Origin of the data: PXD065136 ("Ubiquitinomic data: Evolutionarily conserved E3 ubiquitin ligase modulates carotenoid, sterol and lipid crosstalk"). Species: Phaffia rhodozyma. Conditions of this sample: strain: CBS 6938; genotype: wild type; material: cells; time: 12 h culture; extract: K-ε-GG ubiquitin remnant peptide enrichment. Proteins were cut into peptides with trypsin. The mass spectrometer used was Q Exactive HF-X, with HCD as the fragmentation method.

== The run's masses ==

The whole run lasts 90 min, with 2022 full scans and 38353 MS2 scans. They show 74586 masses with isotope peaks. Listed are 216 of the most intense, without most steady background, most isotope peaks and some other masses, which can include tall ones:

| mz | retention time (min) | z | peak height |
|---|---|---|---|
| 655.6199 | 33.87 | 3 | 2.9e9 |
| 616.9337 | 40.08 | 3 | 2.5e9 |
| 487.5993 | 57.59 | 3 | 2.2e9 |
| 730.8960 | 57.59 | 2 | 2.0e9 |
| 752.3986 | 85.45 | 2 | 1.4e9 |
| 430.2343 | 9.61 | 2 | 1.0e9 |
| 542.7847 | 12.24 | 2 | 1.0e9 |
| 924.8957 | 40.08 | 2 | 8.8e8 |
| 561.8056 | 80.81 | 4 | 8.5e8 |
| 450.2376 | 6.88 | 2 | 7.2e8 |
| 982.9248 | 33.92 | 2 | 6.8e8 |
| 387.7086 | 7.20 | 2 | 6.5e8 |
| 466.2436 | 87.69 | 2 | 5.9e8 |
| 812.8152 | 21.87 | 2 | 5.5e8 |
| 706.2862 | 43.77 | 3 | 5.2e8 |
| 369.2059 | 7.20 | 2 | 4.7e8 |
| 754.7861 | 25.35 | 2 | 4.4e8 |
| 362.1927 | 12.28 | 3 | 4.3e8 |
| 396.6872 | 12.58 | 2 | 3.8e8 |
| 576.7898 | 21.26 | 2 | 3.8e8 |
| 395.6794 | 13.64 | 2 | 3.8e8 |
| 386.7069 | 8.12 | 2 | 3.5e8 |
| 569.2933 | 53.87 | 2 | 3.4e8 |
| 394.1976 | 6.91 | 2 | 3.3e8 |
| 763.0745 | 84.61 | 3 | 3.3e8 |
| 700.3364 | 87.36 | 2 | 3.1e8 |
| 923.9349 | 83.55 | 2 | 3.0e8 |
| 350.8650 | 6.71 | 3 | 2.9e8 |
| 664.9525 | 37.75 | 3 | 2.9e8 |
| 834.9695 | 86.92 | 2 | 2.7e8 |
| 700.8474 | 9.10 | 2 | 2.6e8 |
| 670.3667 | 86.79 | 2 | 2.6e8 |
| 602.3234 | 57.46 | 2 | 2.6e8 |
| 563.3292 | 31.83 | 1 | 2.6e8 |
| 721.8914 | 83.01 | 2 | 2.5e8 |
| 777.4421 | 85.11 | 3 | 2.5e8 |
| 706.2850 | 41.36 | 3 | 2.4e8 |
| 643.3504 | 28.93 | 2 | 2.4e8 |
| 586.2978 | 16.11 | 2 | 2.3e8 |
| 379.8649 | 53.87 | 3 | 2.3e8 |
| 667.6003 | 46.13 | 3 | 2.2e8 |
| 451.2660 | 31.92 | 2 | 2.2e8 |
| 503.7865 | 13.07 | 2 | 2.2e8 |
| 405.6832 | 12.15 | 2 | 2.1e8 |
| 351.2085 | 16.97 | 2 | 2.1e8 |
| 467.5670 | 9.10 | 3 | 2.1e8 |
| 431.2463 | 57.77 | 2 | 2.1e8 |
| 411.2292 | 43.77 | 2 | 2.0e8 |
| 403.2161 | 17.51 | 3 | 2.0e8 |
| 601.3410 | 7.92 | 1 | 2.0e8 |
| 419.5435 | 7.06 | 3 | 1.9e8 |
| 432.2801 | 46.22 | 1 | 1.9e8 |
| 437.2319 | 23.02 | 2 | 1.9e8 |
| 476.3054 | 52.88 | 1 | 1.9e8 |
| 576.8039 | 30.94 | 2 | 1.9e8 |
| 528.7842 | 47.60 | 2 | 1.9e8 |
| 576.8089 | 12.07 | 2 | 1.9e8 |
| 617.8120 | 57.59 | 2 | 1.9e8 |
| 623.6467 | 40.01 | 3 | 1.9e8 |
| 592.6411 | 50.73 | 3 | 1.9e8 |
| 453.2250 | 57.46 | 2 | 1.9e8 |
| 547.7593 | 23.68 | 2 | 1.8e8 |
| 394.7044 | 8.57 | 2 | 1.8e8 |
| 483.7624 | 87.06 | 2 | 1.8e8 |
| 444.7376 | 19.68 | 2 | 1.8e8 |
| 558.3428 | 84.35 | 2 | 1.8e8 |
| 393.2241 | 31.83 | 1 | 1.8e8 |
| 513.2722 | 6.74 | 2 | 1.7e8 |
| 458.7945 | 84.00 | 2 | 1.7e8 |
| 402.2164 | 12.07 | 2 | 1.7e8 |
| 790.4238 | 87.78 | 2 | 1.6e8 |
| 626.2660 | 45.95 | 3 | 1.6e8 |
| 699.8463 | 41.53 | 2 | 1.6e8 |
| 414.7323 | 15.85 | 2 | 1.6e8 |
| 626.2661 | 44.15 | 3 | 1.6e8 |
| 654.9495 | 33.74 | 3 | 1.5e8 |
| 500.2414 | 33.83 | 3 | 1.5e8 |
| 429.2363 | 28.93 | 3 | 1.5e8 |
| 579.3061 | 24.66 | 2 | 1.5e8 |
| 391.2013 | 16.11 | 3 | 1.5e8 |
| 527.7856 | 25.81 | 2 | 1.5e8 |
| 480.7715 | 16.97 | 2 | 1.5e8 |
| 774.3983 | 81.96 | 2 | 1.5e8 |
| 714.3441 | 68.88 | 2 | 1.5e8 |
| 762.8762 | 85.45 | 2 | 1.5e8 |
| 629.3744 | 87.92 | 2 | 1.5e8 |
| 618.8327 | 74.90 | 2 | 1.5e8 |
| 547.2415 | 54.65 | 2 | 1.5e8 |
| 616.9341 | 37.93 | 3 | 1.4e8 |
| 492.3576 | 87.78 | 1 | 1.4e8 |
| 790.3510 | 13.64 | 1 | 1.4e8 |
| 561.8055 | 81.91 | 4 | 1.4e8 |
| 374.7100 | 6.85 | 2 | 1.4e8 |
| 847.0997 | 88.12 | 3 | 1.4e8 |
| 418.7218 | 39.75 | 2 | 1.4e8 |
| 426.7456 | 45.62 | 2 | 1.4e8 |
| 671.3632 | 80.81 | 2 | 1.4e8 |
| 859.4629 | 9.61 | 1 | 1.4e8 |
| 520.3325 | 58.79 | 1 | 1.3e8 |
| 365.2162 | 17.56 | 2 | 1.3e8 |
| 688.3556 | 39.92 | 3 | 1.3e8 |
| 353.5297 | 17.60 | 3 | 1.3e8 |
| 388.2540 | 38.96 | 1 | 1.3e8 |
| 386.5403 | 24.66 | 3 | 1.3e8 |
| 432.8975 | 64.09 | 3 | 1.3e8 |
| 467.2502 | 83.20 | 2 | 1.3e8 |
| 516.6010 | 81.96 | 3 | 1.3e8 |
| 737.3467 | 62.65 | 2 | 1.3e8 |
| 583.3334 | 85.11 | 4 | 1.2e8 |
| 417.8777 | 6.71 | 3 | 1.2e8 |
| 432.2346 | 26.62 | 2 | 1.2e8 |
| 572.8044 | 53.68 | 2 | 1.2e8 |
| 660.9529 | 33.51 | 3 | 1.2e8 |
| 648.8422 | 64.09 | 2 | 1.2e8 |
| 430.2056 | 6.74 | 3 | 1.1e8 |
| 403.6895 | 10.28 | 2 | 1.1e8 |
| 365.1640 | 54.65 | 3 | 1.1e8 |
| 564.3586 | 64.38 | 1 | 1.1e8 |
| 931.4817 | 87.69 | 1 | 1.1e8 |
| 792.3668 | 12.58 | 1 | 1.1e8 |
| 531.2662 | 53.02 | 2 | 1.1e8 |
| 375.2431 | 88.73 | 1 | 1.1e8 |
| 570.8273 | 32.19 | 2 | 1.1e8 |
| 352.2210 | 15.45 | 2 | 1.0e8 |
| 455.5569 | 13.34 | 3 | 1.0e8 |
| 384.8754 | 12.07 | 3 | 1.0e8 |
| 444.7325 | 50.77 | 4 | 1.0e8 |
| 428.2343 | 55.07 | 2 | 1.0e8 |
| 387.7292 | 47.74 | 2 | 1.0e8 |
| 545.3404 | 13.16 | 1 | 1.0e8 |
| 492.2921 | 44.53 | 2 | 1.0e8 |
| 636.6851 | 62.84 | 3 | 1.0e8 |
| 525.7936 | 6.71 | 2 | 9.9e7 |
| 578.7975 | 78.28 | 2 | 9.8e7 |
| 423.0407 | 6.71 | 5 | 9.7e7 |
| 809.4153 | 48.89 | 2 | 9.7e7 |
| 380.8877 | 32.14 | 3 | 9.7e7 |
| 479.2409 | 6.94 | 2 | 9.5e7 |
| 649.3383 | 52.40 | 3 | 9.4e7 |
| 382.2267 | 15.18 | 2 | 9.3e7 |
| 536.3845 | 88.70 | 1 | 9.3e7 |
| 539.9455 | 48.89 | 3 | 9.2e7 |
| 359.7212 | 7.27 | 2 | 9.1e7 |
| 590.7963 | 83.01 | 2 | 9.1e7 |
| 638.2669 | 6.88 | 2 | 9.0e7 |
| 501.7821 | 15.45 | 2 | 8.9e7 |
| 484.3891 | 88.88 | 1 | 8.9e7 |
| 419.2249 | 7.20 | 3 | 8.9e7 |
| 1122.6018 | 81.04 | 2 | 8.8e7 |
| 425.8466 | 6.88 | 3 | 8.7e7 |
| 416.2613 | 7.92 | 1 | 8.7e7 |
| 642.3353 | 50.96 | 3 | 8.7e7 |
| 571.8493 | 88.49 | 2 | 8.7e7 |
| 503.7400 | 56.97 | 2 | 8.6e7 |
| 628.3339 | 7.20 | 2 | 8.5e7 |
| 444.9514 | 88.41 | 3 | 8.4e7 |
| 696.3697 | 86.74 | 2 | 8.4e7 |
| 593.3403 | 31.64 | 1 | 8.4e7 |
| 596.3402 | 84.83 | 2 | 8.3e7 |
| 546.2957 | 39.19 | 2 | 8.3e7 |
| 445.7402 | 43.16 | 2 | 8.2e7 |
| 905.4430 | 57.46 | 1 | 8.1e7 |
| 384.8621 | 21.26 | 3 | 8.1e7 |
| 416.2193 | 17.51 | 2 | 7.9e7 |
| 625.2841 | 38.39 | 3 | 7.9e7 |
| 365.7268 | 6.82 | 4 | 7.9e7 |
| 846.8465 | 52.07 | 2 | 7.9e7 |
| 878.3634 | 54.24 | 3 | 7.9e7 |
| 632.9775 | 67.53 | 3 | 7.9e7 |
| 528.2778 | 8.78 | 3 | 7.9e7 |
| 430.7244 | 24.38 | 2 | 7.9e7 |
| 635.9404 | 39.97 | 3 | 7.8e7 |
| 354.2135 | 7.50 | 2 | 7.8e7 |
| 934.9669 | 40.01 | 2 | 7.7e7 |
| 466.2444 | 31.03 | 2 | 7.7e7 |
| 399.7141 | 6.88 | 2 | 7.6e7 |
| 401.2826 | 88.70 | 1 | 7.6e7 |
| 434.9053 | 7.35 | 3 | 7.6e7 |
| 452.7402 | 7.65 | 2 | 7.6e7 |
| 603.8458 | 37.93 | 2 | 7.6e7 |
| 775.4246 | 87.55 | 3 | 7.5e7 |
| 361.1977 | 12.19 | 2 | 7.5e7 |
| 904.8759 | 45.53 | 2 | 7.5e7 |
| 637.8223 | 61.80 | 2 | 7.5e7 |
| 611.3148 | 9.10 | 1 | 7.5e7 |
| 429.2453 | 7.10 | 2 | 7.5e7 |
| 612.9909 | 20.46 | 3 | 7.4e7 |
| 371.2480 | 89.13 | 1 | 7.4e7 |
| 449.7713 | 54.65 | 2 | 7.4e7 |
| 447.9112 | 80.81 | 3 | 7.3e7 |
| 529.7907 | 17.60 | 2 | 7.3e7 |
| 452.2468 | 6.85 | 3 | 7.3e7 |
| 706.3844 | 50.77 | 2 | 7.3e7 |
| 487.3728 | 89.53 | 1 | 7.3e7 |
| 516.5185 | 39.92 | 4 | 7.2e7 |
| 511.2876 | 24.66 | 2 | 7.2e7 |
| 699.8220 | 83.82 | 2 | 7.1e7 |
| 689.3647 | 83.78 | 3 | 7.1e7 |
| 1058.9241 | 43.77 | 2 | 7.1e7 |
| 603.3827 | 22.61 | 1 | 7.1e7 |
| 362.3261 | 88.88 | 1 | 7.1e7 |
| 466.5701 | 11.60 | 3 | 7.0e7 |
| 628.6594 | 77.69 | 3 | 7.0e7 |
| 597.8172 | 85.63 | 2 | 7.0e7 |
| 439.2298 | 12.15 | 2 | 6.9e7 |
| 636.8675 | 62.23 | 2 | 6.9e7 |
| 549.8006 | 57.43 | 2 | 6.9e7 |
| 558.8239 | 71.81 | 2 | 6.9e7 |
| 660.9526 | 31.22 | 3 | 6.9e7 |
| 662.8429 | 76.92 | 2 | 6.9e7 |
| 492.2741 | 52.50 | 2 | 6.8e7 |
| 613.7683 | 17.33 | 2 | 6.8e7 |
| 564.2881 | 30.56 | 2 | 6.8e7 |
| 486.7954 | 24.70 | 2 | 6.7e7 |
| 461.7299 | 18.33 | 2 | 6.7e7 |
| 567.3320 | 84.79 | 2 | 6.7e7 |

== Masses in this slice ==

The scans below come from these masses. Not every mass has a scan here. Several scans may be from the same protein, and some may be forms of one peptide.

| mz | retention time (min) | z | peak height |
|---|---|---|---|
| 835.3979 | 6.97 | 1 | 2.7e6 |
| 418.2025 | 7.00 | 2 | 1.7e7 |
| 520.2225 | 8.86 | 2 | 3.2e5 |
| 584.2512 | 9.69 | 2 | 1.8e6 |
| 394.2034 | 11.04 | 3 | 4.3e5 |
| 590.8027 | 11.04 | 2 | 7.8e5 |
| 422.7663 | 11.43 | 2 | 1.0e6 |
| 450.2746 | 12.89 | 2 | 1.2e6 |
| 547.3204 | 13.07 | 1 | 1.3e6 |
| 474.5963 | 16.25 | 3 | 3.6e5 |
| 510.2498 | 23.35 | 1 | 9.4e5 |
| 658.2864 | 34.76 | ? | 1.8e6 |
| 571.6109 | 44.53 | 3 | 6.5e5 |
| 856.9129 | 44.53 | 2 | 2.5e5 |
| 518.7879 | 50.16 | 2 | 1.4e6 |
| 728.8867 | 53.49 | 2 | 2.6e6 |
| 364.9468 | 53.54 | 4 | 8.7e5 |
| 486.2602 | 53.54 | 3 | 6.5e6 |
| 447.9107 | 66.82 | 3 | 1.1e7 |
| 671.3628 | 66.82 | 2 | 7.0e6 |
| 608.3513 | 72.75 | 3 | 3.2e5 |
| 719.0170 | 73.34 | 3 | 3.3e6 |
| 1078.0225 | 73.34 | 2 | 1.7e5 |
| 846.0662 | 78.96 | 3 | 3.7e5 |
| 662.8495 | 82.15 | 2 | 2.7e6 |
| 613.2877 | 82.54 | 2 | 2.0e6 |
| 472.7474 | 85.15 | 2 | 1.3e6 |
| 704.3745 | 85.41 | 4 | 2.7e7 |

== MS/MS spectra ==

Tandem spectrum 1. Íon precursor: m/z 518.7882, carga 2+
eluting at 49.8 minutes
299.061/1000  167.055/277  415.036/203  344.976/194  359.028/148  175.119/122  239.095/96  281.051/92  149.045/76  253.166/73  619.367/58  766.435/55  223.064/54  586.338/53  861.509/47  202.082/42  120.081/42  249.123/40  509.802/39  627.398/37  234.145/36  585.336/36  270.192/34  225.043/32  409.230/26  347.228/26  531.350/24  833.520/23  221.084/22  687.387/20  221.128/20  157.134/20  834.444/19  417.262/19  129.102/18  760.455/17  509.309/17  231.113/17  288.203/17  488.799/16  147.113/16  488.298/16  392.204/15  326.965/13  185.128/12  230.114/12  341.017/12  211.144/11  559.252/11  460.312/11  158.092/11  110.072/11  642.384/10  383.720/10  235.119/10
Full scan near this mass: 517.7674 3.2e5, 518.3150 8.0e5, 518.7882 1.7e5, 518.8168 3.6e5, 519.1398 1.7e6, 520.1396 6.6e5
Leading candidate: EFTQAIISK
Confidence in the match: 0.90
Interpreted peaks:
120.081 immonium F
129.102 y(1)-H2O
147.113 y(1)
234.145 y(2)
249.123 a(2)
347.228 y(3)
460.312 y(4)
531.350 y(5)
559.252 b(5)-H2O
642.384 y(6)-NH3
760.455 y(7)
Probable second peptide in the scan: LRFPLPHR/2 at m/z 518.31, with y(1) 175.119, b(2) 270.192, y(3) 409.230, b(3) 417.262, y(5) 619.367, b(5) 627.398, y(6) 766.435, b(7) 861.509

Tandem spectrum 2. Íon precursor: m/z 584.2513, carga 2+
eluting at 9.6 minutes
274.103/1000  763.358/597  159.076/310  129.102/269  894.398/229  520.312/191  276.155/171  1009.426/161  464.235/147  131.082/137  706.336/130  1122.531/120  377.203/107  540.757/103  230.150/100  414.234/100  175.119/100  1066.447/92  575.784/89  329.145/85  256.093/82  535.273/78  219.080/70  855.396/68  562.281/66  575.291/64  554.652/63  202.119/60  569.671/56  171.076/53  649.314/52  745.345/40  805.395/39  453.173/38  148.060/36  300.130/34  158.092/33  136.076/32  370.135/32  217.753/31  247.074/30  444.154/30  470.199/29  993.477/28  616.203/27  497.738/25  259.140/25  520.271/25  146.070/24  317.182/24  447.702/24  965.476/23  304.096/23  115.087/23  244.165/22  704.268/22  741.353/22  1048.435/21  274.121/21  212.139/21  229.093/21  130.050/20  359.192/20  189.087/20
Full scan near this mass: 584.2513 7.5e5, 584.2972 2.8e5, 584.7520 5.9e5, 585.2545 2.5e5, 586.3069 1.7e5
Leading candidate: TGDMGGNASTKE
Confidence in the match: 0.99
Interpreted peaks:
130.050 y(1)-H2O
131.082 a(2)
148.060 y(1)
159.076 b(2)
171.076 int. ST-H2O
189.087 int. ST
212.139 int. TK-H2O
219.080 int. DM-CO
229.093 int. GGN
230.150 int. TK
247.074 int. DM
256.093 b(3)-H2O
274.103 b(3)
276.155 y(2)
300.130 int. GGNA
304.096 int. GDM
317.182 int. STK
359.192 y(3)-H2O
377.203 y(3)
444.154 b(5)-H2O
447.702 y(9)^2+
464.235 y(4)
535.273 y(5)
616.203 b(7)-NH3
649.314 y(6)
704.268 b(8)
706.336 y(7)
745.345 y(8)-H2O
763.358 y(8)
894.398 y(9)
1009.426 y(10)
1048.435 y(11)-H2O
1066.447 y(11)

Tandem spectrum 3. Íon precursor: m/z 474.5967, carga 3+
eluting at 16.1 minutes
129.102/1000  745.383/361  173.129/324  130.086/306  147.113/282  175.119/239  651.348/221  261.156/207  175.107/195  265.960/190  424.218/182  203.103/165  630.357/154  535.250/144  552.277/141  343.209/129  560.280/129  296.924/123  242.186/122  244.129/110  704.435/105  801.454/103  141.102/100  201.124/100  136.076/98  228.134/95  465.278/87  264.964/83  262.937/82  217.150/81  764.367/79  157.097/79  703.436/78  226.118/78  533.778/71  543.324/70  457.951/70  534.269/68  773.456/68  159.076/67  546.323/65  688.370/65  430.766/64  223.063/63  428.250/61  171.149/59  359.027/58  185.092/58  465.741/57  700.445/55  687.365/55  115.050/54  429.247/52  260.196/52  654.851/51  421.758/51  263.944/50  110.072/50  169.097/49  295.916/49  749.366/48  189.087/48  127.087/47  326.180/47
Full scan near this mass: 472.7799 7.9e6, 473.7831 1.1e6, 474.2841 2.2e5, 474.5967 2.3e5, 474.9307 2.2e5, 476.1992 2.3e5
Leading candidate: LKADTK[GG]VQYNK
Confidence in the match: 0.98
Interpreted peaks:
129.102 y(1)-H2O
130.086 y(1)-NH3
136.076 immonium Y
147.113 y(1)
242.186 b(2)
244.129 y(2)-NH3
261.156 y(2)
326.180 y(5)^2+
424.218 y(3)
428.250 b(4)
534.269 y(4)-H2O
535.250 y(4)-NH3
552.277 y(4)
651.348 y(5)
654.851 y(10)^2+

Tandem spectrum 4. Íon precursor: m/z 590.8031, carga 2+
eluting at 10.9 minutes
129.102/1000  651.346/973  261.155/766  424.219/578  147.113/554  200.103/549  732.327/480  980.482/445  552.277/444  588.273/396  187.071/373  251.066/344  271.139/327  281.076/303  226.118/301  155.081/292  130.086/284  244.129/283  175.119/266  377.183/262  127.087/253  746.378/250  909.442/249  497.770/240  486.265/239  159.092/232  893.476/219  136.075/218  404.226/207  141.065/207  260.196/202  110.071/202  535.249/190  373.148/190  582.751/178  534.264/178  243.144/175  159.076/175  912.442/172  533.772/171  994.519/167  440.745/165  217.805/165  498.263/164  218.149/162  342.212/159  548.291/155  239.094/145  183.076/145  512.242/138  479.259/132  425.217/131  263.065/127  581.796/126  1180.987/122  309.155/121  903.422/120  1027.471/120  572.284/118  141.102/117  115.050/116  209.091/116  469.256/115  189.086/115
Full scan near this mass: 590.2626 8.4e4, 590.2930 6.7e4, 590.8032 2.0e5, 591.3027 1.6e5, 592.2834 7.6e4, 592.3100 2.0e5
Relative to scan 3, this peptide measures about 241.18 Da lighter. Recurring here: scan 3's y(1), y(2), y(3), y(4) and y(5). Moved by the same mass: that scan's b(4) to 187.071 (b(2) here).
Leading candidate: ADTK[GG]VQYNK
Confidence in the match: 0.99
Interpreted peaks:
129.102 y(1)-H2O
130.086 y(1)-NH3
136.075 immonium Y
147.113 y(1)
159.076 a(2)
187.071 b(2)
243.144 y(2)-H2O
244.129 y(2)-NH3
261.155 y(2)
424.219 y(3)
497.770 y(7)^2+
512.242 b(4)-H2O
534.264 y(4)-H2O
535.249 y(4)-NH3
552.277 y(4)
581.796 p-H2O^2+
651.346 y(5)
893.476 y(6)
903.422 b(7)-NH3

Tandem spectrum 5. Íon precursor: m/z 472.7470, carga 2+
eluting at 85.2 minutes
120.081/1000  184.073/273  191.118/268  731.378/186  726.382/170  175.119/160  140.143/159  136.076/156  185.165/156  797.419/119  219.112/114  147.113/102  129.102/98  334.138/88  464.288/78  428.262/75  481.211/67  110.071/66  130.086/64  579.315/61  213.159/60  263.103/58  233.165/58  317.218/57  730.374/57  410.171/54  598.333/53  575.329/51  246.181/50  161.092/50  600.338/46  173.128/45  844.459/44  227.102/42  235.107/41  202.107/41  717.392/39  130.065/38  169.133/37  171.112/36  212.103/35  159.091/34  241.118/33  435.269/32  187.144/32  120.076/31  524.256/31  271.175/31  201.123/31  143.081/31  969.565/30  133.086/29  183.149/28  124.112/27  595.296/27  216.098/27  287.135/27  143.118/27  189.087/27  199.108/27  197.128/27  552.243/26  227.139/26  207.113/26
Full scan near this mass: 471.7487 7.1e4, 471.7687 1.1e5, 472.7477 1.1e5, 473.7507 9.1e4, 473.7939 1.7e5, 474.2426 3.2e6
Leading candidate: FAFDFAVK
Confidence in the match: 0.99
Interpreted peaks:
120.081 immonium F
129.102 y(1)-H2O
130.086 y(1)-NH3
143.118 int. AV-CO
147.113 y(1)
171.112 int. AV
191.118 a(2)
219.112 b(2)
235.107 int. FD-CO
246.181 y(2)
263.103 int. FD
317.218 y(3)
334.138 int. AFD
410.171 int. FDF
464.288 y(4)
481.211 b(4)
579.315 y(5)
726.382 y(6)
797.419 y(7)

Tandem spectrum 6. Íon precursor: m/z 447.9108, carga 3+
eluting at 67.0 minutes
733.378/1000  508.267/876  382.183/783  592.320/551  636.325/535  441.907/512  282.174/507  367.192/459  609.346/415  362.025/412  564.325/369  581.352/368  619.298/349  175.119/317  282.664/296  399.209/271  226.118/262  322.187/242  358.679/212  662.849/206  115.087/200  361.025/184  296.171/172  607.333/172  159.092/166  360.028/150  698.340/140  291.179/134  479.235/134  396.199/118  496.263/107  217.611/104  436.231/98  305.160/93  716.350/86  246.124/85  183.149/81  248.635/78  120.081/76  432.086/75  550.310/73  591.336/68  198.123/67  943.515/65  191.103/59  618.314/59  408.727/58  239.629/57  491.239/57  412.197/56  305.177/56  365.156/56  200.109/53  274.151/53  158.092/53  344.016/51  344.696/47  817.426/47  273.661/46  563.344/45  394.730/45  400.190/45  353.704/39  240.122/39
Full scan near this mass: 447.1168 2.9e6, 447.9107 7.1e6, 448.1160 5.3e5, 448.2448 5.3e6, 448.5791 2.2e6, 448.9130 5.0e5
Leading candidate: QNRPIPQWFR
Confidence in the match: 0.99
Interpreted peaks:
120.081 immonium F
158.092 y(1)-NH3
159.092 immonium W
175.119 y(1)
191.103 b(3)-H2O^2+
198.123 int. PQ-CO
200.109 b(3)^2+
226.118 int. PQ
239.629 b(4)-H2O^2+
240.122 b(4)-NH3^2+
246.124 y(3)-NH3^2+
248.635 b(4)^2+
296.171 b(5)-H2O^2+
305.160 y(2)-NH3
305.177 b(5)^2+
322.187 y(2)
344.696 b(6)-H2O^2+
353.704 b(6)^2+
358.679 y(5)-NH3^2+
367.192 y(5)^2+
382.183 b(3)-NH3
399.209 b(3)
408.727 b(7)-H2O^2+
412.197 int. PQW
441.907 p-H2O^3+
479.235 b(4)-NH3
491.239 y(3)-NH3
496.263 b(4)
508.267 y(3)
550.310 y(8)^2+
581.352 a(5)
591.336 b(5)-H2O
592.320 b(5)-NH3
607.333 y(9)^2+
609.346 b(5)
618.314 y(4)-H2O
619.298 y(4)-NH3
636.325 y(4)
716.350 y(5)-NH3
733.378 y(5)
817.426 b(7)-NH3
943.515 y(7)

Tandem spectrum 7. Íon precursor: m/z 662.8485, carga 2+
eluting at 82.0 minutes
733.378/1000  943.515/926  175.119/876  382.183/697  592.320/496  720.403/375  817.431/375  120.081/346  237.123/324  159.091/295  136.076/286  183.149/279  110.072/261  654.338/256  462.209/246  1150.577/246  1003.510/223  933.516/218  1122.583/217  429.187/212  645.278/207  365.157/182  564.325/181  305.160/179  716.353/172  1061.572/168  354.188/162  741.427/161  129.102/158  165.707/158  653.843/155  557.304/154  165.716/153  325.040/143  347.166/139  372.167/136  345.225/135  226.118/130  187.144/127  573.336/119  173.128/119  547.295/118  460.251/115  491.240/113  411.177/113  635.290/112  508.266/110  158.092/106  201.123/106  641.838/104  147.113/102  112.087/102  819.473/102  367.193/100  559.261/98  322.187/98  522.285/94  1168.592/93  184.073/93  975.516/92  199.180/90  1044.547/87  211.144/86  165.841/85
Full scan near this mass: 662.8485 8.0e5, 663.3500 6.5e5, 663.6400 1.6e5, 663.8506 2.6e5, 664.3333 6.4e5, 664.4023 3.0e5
Against scan 6, this peptide measures about 17.03 Da lighter. Recurring here: scan 6's y(1), y(2), y(3), y(5), y(5)^2+ and y(7). Moved by the same mass: scan 6's b(3) to 382.183, b(5) to 592.320.
Leading candidate: [Gln->pyro-Glu]-QNRPIPQWFR
Confidence in the match: 0.99
Interpreted peaks:
112.087 immonium R-NH3
120.081 immonium F
158.092 y(1)-NH3
159.091 immonium W
175.119 y(1)
183.149 int. PI-CO
211.144 int. PI
226.118 int. PQ
305.160 y(2)-NH3
322.187 y(2)
354.188 a(3)
365.157 b(3)-NH3
367.193 y(5)^2+
382.183 b(3)
462.209 b(4)-NH3
491.240 y(3)-NH3
508.266 y(3)
564.325 a(5)
592.320 b(5)
653.843 p-H2O^2+
654.338 p-NH3^2+
716.353 y(5)-NH3
733.378 y(5)
817.431 b(7)
943.515 y(7)
975.516 a(8)
1003.510 b(8)
1122.583 a(9)
1150.577 b(9)

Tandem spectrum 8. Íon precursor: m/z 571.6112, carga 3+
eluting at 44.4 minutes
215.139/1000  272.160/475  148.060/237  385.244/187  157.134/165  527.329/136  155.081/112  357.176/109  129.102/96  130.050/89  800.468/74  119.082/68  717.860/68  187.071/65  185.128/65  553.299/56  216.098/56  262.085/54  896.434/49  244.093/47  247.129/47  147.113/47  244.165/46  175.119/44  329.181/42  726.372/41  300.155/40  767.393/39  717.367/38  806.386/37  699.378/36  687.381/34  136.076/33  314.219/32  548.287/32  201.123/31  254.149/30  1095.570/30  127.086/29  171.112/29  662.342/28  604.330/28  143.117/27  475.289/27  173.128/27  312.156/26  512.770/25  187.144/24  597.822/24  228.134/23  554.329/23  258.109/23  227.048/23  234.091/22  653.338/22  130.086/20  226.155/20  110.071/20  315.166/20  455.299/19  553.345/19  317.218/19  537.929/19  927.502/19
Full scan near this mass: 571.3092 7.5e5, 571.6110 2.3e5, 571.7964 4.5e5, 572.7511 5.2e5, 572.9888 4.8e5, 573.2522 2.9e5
Leading candidate: TC[Carbamidomethyl]QEVAKEYESAGIK
Confidence in the match: 0.99
Interpreted peaks:
129.102 y(1)-H2O
130.086 y(1)-NH3
136.076 immonium Y
147.113 y(1)
234.091 a(2)
262.085 b(2)
317.218 y(3)
475.289 y(5)
512.770 y(9)^2+
537.929 y(14)^3+
548.287 y(10)^2+
597.822 y(11)^2+
604.330 y(6)
653.338 y(12)-H2O^2+
662.342 y(12)^2+
717.367 y(13)-H2O^2+
717.860 y(13)-NH3^2+
726.372 y(13)^2+
767.393 y(7)
806.386 y(14)^2+
896.434 y(8)
1095.570 y(10)

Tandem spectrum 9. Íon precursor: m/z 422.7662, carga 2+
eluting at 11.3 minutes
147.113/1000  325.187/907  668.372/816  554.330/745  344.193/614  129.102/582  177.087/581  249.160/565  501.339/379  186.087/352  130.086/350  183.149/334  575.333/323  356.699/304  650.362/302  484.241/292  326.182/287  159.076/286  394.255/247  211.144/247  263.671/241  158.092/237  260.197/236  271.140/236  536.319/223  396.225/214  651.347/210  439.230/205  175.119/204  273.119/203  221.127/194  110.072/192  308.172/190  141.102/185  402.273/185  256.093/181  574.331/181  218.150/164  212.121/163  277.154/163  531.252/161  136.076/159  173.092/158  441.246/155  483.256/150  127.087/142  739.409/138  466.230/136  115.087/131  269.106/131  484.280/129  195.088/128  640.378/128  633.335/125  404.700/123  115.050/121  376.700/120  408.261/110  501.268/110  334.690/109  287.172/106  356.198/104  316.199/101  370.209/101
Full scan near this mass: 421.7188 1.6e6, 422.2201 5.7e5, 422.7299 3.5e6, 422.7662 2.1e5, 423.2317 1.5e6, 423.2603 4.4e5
Leading candidate: TK[GG]VALAK
Confidence in the match: 0.99
Interpreted peaks:
129.102 y(1)-H2O
130.086 y(1)-NH3
147.113 y(1)
218.150 y(2)
316.199 a(2)
326.182 b(2)-H2O
344.193 b(2)
402.273 y(4)
501.339 y(5)

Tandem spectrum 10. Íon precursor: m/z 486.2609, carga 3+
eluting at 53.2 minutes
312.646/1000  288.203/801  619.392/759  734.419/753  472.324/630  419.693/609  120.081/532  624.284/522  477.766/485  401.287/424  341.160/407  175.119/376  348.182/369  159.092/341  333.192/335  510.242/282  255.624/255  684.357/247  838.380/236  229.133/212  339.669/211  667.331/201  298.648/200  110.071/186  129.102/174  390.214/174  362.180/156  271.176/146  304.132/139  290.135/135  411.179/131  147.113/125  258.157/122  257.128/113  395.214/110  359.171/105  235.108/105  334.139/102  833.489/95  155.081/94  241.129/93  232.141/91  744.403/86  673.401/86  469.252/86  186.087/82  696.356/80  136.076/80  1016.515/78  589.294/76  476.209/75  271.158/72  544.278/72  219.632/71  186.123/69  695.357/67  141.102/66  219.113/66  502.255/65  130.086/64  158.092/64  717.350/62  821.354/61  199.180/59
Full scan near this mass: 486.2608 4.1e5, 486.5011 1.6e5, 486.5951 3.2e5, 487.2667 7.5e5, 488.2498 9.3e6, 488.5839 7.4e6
Leading candidate: TRHDNVDFAIIR
Confidence in the match: 0.99
Interpreted peaks:
110.071 immonium H
120.081 immonium F
158.092 y(1)-NH3
175.119 y(1)
219.113 int. FA
241.129 b(2)-NH3
255.624 b(4)^2+
258.157 b(2)
271.176 y(2)-NH3
288.203 y(2)
304.132 b(5)-NH3^2+
312.646 b(5)^2+
334.139 int. DFA
362.180 b(6)^2+
395.214 b(3)
401.287 y(3)
411.179 b(7)-NH3^2+
419.693 b(7)^2+
472.324 y(4)
510.242 b(4)
619.392 y(5)
624.284 b(5)
734.419 y(6)
821.354 b(7)-NH3
833.489 y(7)
838.380 b(7)

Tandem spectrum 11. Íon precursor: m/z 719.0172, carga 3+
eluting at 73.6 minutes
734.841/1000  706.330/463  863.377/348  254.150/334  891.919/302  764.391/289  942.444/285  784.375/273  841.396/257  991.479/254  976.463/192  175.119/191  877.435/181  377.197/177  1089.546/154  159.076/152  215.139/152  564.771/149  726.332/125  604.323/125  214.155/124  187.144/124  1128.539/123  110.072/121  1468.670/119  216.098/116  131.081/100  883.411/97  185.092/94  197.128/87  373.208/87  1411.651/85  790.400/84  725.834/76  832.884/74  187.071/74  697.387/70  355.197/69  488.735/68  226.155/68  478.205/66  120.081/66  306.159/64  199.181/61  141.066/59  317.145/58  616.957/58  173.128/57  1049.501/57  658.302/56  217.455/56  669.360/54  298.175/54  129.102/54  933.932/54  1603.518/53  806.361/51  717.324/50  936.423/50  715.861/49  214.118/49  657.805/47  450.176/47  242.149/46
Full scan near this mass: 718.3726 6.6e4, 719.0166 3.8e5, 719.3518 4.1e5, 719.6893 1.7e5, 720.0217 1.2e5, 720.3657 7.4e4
Leading candidate: GTLTTNVGPGEHNSWNIAMR
Confidence in the match: 0.99
Interpreted peaks:
110.072 immonium H
131.081 a(2)
141.066 b(2)-H2O
159.076 b(2)
175.119 y(1)
187.071 int. GE
187.144 int. TL-CO
197.128 int. TL-H2O
214.118 int. NV
215.139 int. TL
216.098 int. TN
254.150 b(3)-H2O
306.159 y(2)
317.145 int. TTN
355.197 b(4)-H2O
373.208 b(4)
377.197 y(3)
564.771 y(9)^2+
604.323 y(5)
657.805 y(11)^2+
658.302 y(11)^2+ M+1
669.360 b(7)-H2O
706.330 y(12)^2+
725.834 y(13)-H2O^2+
726.332 y(13)-NH3^2+
734.841 y(13)^2+
784.375 y(14)^2+
790.400 y(6)
832.884 y(15)-NH3^2+
841.396 y(15)^2+
877.435 y(7)
883.411 y(16)-NH3^2+
891.919 y(16)^2+
933.932 y(17)-NH3^2+
942.444 y(17)^2+
991.479 y(8)
1049.501 y(19)^2+
1128.539 y(9)
1411.651 y(12)
1468.670 y(13)

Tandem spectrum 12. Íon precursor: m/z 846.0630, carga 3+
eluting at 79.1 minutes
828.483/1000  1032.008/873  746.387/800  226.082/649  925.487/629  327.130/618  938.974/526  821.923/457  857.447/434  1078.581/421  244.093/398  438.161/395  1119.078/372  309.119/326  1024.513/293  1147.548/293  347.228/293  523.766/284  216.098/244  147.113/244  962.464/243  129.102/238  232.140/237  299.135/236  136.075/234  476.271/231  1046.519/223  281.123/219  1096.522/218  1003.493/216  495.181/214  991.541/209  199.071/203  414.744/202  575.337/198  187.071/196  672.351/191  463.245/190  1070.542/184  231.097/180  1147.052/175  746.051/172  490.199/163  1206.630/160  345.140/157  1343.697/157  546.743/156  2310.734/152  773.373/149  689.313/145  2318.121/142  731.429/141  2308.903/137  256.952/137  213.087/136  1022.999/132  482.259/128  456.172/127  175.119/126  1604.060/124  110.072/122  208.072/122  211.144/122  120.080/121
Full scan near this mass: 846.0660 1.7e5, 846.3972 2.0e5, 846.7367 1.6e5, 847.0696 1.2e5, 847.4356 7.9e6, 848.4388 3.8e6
Leading candidate: ENTEGEYAGLEHQSYPGVVESLK
Confidence in the match: 0.99
Interpreted peaks:
110.072 immonium H
129.102 y(1)-H2O
136.075 immonium Y
147.113 y(1)
187.071 int. EG
213.087 int. TE-H2O
216.098 a(2)
226.082 b(2)-H2O
231.097 int. TE
244.093 b(2)
327.130 b(3)-H2O
345.140 b(3)
347.228 y(3)
414.744 y(8)^2+
456.172 b(4)-H2O
476.271 y(4)
482.259 int. PGVVE
575.337 y(5)
672.351 y(12)^2+
731.429 y(7)
821.923 y(15)^2+
828.483 y(8)
857.447 y(16)^2+
938.974 y(17)^2+
991.541 y(9)
1003.493 y(18)^2+
1022.999 y(19)-H2O^2+
1032.008 y(19)^2+
1078.581 y(10)
1096.522 y(20)^2+
1147.052 y(21)^2+
1147.548 y(21)^2+ M+1
1206.630 y(11)
1343.697 y(12)

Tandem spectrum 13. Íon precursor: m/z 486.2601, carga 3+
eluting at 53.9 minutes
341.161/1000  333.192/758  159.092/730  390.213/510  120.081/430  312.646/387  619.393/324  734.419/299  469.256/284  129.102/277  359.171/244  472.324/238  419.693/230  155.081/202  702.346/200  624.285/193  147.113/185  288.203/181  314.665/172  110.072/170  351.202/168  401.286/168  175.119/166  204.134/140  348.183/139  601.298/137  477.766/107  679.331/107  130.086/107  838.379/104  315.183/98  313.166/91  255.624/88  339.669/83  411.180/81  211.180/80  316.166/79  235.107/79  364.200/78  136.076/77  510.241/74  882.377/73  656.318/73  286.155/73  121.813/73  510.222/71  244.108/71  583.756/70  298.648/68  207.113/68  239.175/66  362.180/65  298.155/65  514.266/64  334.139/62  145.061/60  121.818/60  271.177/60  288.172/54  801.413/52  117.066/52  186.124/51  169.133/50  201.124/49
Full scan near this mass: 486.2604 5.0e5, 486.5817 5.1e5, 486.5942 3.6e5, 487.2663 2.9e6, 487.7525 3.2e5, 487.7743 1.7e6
Same precursor as scan 10. The peaks in common include scan 10's b(7), b(7)^2+, y(1), y(2), y(3), y(4), y(5) and y(6).
Leading candidate: TRHDNVDFAIIR
Confidence in the match: 0.99
Interpreted peaks:
110.072 immonium H
120.081 immonium F
175.119 y(1)
255.624 b(4)^2+
271.177 y(2)-NH3
288.203 y(2)
312.646 b(5)^2+
334.139 int. DFA
362.180 b(6)^2+
401.286 y(3)
411.180 b(7)-NH3^2+
419.693 b(7)^2+
472.324 y(4)
510.241 b(4)
619.393 y(5)
624.285 b(5)
734.419 y(6)
838.379 b(7)

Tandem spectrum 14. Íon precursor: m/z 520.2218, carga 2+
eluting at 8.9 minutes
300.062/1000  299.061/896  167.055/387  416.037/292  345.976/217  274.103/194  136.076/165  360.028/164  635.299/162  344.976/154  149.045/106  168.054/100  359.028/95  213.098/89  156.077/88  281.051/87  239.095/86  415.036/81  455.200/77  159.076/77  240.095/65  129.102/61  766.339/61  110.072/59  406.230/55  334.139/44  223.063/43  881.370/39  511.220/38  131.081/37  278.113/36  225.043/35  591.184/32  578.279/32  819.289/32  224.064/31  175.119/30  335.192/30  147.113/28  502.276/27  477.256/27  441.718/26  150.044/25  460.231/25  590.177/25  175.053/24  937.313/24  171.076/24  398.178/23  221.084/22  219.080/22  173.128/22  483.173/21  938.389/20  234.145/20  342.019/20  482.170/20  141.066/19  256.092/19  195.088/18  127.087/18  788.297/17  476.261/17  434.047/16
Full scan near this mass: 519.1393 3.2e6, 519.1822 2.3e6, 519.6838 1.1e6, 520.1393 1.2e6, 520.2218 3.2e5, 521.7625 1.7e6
Compared with scan 2, this peptide measures about 128.06 Da lighter. Shared peaks include scan 2's b(2) and b(3). Moved by the same mass: scan 2's y(7) to 578.279 (y(6) here), y(8) to 635.299 (y(7) here), y(9) to 766.339 (y(8) here), y(10) to 881.370 (y(9) here), y(11) to 938.389 (y(10) here).
Leading candidate: TGDMGGN[Deamidated]ASTK
Confidence in the match: 0.90
Interpreted peaks:
129.102 y(1)-H2O
131.081 a(2)
141.066 b(2)-H2O
147.113 y(1)
159.076 b(2)
256.092 b(3)-H2O
274.103 b(3)
335.192 y(3)
406.230 y(4)
511.220 p-H2O^2+
578.279 y(6)
635.299 y(7)
766.339 y(8)
881.370 y(9)
938.389 y(10)

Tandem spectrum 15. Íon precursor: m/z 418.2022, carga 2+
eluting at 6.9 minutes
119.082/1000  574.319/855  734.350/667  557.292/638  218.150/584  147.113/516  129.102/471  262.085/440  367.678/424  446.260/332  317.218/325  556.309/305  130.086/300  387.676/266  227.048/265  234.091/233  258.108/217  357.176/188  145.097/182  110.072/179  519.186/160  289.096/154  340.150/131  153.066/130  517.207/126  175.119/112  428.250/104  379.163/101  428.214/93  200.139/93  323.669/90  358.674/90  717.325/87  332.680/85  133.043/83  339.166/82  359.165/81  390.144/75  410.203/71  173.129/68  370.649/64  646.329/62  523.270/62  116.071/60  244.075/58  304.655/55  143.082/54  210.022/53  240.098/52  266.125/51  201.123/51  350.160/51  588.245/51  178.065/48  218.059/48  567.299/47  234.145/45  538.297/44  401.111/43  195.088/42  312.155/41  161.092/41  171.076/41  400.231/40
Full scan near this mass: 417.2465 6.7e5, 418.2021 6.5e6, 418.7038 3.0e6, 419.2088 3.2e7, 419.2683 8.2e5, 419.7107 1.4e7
Relative to scan 8, this peptide measures about 877.42 Da lighter. Recurring here: scan 8's b(2) and y(1). Moved by the same mass, divided by the ion's charge: scan 8's y(10) to 218.150 (y(2) here), y(14)^2+ to 367.678 (y(6)^2+ here).
Leading candidate: TC[Carbamidomethyl]QEVAK
Confidence in the match: 0.99
Interpreted peaks:
129.102 y(1)-H2O
130.086 y(1)-NH3
133.043 immonium C(cam)
147.113 y(1)
200.139 y(2)-H2O
201.123 y(2)-NH3
218.150 y(2)
234.091 a(2)
240.098 int. QE-H2O
244.075 b(2)-H2O
258.108 int. QE
262.085 b(2)
289.096 int. C[Carbamidomethyl]Q
317.218 y(3)
339.166 int. QEV-H2O
357.176 int. QEV
358.674 y(6)-H2O^2+
359.165 y(6)-NH3^2+
367.678 y(6)^2+
390.144 b(3)
428.214 int. QEVA
428.250 y(4)-H2O
446.260 y(4)
517.207 int. C[Carbamidomethyl]QEV
519.186 b(4)
556.309 y(5)-H2O
557.292 y(5)-NH3
574.319 y(5)
717.325 y(6)-NH3
734.350 y(6)

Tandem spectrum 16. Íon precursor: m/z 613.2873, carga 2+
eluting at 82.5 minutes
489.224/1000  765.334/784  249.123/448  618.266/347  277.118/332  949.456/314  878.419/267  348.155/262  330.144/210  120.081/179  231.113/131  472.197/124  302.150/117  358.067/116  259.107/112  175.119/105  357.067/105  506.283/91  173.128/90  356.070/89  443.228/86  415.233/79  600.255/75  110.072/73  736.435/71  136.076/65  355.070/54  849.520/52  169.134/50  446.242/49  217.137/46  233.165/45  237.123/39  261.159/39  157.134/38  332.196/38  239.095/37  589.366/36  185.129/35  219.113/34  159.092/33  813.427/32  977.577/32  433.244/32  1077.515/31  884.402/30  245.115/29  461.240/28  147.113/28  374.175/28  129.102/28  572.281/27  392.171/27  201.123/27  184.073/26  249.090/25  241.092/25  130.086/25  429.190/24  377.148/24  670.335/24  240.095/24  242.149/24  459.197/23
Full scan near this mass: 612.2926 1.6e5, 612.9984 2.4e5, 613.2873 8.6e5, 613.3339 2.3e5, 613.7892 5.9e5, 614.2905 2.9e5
Leading candidate: EFALFEPGC[Carbamidomethyl]R
Confidence in the match: 0.99
Interpreted peaks:
120.081 immonium F
157.134 int. AL-CO
175.119 y(1)
185.129 int. AL
219.113 int. FA
233.165 int. LF-CO
249.123 a(2)
259.107 b(2)-H2O
261.159 int. LF
277.118 b(2)
330.144 b(3)-H2O
332.196 int. FAL
348.155 b(3)
392.171 y(3)
433.244 a(4)
443.228 b(4)-H2O
461.240 b(4)
472.197 y(4)-NH3
489.224 y(4)
600.255 y(5)-H2O
618.266 y(5)
765.334 y(6)
878.419 y(7)
949.456 y(8)
Probable second peptide in the scan: ASYHILQLLQSHPAMK/3 at m/z 613.00, with y(1) 147.113, y(4) 446.242, b(4) 459.197, b(5) 572.281, y(6) 670.335, b(7) 813.427

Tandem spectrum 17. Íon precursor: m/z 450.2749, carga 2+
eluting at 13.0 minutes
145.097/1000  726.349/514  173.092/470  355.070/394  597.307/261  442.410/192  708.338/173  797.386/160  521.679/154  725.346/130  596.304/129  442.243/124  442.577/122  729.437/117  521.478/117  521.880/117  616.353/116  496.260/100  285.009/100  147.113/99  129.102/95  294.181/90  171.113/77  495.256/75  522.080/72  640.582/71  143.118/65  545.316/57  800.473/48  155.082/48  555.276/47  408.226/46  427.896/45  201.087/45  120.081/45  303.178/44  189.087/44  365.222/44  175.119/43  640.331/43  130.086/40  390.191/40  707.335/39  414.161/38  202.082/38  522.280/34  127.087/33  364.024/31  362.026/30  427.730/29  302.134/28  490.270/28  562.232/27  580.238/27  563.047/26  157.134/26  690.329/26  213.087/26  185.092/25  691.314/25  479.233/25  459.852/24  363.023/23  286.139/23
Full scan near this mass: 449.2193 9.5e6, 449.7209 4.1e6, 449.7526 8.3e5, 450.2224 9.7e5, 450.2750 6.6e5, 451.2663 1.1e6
Leading candidate: VALAK[GG]AGR
Confidence in the match: 0.90
Interpreted peaks:
143.118 a(2)
171.113 b(2)
175.119 y(1)
303.178 y(3)
365.222 y(6)^2+
545.316 y(4)
616.353 y(5)
729.437 y(6)
800.473 y(7)
Probable second peptide in the scan: TAETSNFK/2 at m/z 449.22, with y(1) 147.113, b(2) 173.092, y(2) 294.181, b(3) 302.134, y(3) 408.226, y(4) 495.256, y(5) 596.304, y(6) 725.346

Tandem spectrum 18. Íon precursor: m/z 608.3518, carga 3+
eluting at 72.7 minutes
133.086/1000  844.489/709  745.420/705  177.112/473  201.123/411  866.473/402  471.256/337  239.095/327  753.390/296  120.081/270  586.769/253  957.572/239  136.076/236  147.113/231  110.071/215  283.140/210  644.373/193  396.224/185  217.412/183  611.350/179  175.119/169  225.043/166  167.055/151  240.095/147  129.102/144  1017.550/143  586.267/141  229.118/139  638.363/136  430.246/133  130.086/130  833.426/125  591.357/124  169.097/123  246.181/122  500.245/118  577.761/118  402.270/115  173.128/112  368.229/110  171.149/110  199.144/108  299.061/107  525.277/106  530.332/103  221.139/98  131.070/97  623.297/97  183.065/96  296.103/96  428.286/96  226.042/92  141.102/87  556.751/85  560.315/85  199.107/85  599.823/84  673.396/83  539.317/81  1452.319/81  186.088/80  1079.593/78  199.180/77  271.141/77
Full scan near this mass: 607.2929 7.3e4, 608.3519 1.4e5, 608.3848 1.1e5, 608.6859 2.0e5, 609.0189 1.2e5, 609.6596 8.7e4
Leading candidate: DLK[GG]PANILVTNQGVVK
Confidence in the match: 0.99
Interpreted peaks:
129.102 y(1)-H2O
130.086 y(1)-NH3
147.113 y(1)
173.128 y(3)^2+
201.123 a(2)
229.118 b(2)
246.181 y(2)
283.140 int. PAN
396.224 int. PANI
402.270 y(4)
471.256 b(3)
525.277 int. K[GG]PAN
530.332 y(5)
638.363 b(11)-H2O^2+
644.373 y(6)
745.420 y(7)
753.390 b(6)
844.489 y(8)
866.473 b(7)
957.572 y(9)

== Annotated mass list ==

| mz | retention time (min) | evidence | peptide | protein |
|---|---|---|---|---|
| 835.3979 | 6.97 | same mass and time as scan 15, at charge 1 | TC[Carbamidomethyl]QEVAK | Isocitrate dehydrogenase [NAD] subunit 1, mitochondrial (A0A0F7SHY1) |
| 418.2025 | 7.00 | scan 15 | TC[Carbamidomethyl]QEVAK | Isocitrate dehydrogenase [NAD] subunit 1, mitochondrial (A0A0F7SHY1) |
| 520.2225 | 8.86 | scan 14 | TGDMGGN[Deamidated]ASTK | Isocitrate dehydrogenase [NAD] subunit 1, mitochondrial (A0A0F7SHY1) |
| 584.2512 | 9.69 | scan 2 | TGDMGGNASTKE | Isocitrate dehydrogenase [NAD] subunit 1, mitochondrial (A0A0F7SHY1) |
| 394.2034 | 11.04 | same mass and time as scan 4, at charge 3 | ADTK[GG]VQYNK | Large ribosomal subunit protein eL39 (A0A0F7SG38) |
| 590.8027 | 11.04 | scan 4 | ADTK[GG]VQYNK | Large ribosomal subunit protein eL39 (A0A0F7SG38) |
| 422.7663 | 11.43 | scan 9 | TK[GG]VALAK | Large ribosomal subunit protein eL39 (A0A0F7SG38) |
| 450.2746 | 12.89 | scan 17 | VALAK[GG]AGR | Large ribosomal subunit protein eL39 (A0A0F7SG38) |
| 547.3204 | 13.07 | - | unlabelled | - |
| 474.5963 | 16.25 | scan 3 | LKADTK[GG]VQYNK | Large ribosomal subunit protein eL39 (A0A0F7SG38) |
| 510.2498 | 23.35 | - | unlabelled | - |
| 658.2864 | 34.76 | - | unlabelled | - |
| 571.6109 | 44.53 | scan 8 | TC[Carbamidomethyl]QEVAKEYESAGIK | Isocitrate dehydrogenase [NAD] subunit 1, mitochondrial (A0A0F7SHY1) |
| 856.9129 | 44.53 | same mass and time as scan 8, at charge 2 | TC[Carbamidomethyl]QEVAKEYESAGIK | Isocitrate dehydrogenase [NAD] subunit 1, mitochondrial (A0A0F7SHY1) |
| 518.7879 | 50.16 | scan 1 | EFTQAIISK | Isocitrate dehydrogenase [NAD] subunit 1, mitochondrial (A0A0F7SHY1) |
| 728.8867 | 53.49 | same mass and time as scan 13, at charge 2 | TRHDNVDFAIIR | Isocitrate dehydrogenase [NAD] subunit 1, mitochondrial (A0A0F7SHY1) |
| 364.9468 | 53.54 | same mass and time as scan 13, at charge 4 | TRHDNVDFAIIR | Isocitrate dehydrogenase [NAD] subunit 1, mitochondrial (A0A0F7SHY1) |
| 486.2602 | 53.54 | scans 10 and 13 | TRHDNVDFAIIR | Isocitrate dehydrogenase [NAD] subunit 1, mitochondrial (A0A0F7SHY1) |
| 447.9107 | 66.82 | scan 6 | QNRPIPQWFR | Large ribosomal subunit protein eL39 (A0A0F7SG38) |
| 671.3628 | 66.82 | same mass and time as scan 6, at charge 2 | QNRPIPQWFR | Large ribosomal subunit protein eL39 (A0A0F7SG38) |
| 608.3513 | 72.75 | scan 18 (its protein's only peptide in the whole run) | DLK[GG]PANILVTNQGVVK | Cyclin-dependent kinase 8 (A0A0F7SG46) (rests on one peptide) |
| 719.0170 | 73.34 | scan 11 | GTLTTNVGPGEHNSWNIAMR | Isocitrate dehydrogenase [NAD] subunit 1, mitochondrial (A0A0F7SHY1) |
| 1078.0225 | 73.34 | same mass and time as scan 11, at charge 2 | GTLTTNVGPGEHNSWNIAMR | Isocitrate dehydrogenase [NAD] subunit 1, mitochondrial (A0A0F7SHY1) |
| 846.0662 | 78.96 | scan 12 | ENTEGEYAGLEHQSYPGVVESLK | Isocitrate dehydrogenase [NAD] subunit 1, mitochondrial (A0A0F7SHY1) |
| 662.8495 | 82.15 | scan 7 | [Gln->pyro-Glu]-QNRPIPQWFR | Large ribosomal subunit protein eL39 (A0A0F7SG38) |
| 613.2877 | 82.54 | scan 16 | EFALFEPGC[Carbamidomethyl]R | Isocitrate dehydrogenase [NAD] subunit 1, mitochondrial (A0A0F7SHY1) |
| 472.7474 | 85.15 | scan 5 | FAFDFAVK | Isocitrate dehydrogenase [NAD] subunit 1, mitochondrial (A0A0F7SHY1) |
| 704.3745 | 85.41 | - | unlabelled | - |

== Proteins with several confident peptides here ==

- Scans 1, 2, 5, 8, 10, 11, 12, 13, 14, 15 and 16: 10 peptides of Isocitrate dehydrogenase [NAD] subunit 1, mitochondrial (A0A0F7SHY1, Phaffia rhodozyma). These scans cover residues 109-128, 148-182, 195-202, 227-241, 296-305 and 357-376 of its 382 residues.
- Scans 3, 4, 6, 7, 9 and 17: 5 peptides of Large ribosomal subunit protein eL39 (A0A0F7SG38, Phaffia rhodozyma). These scans cover residues 37-67 of its 104 residues.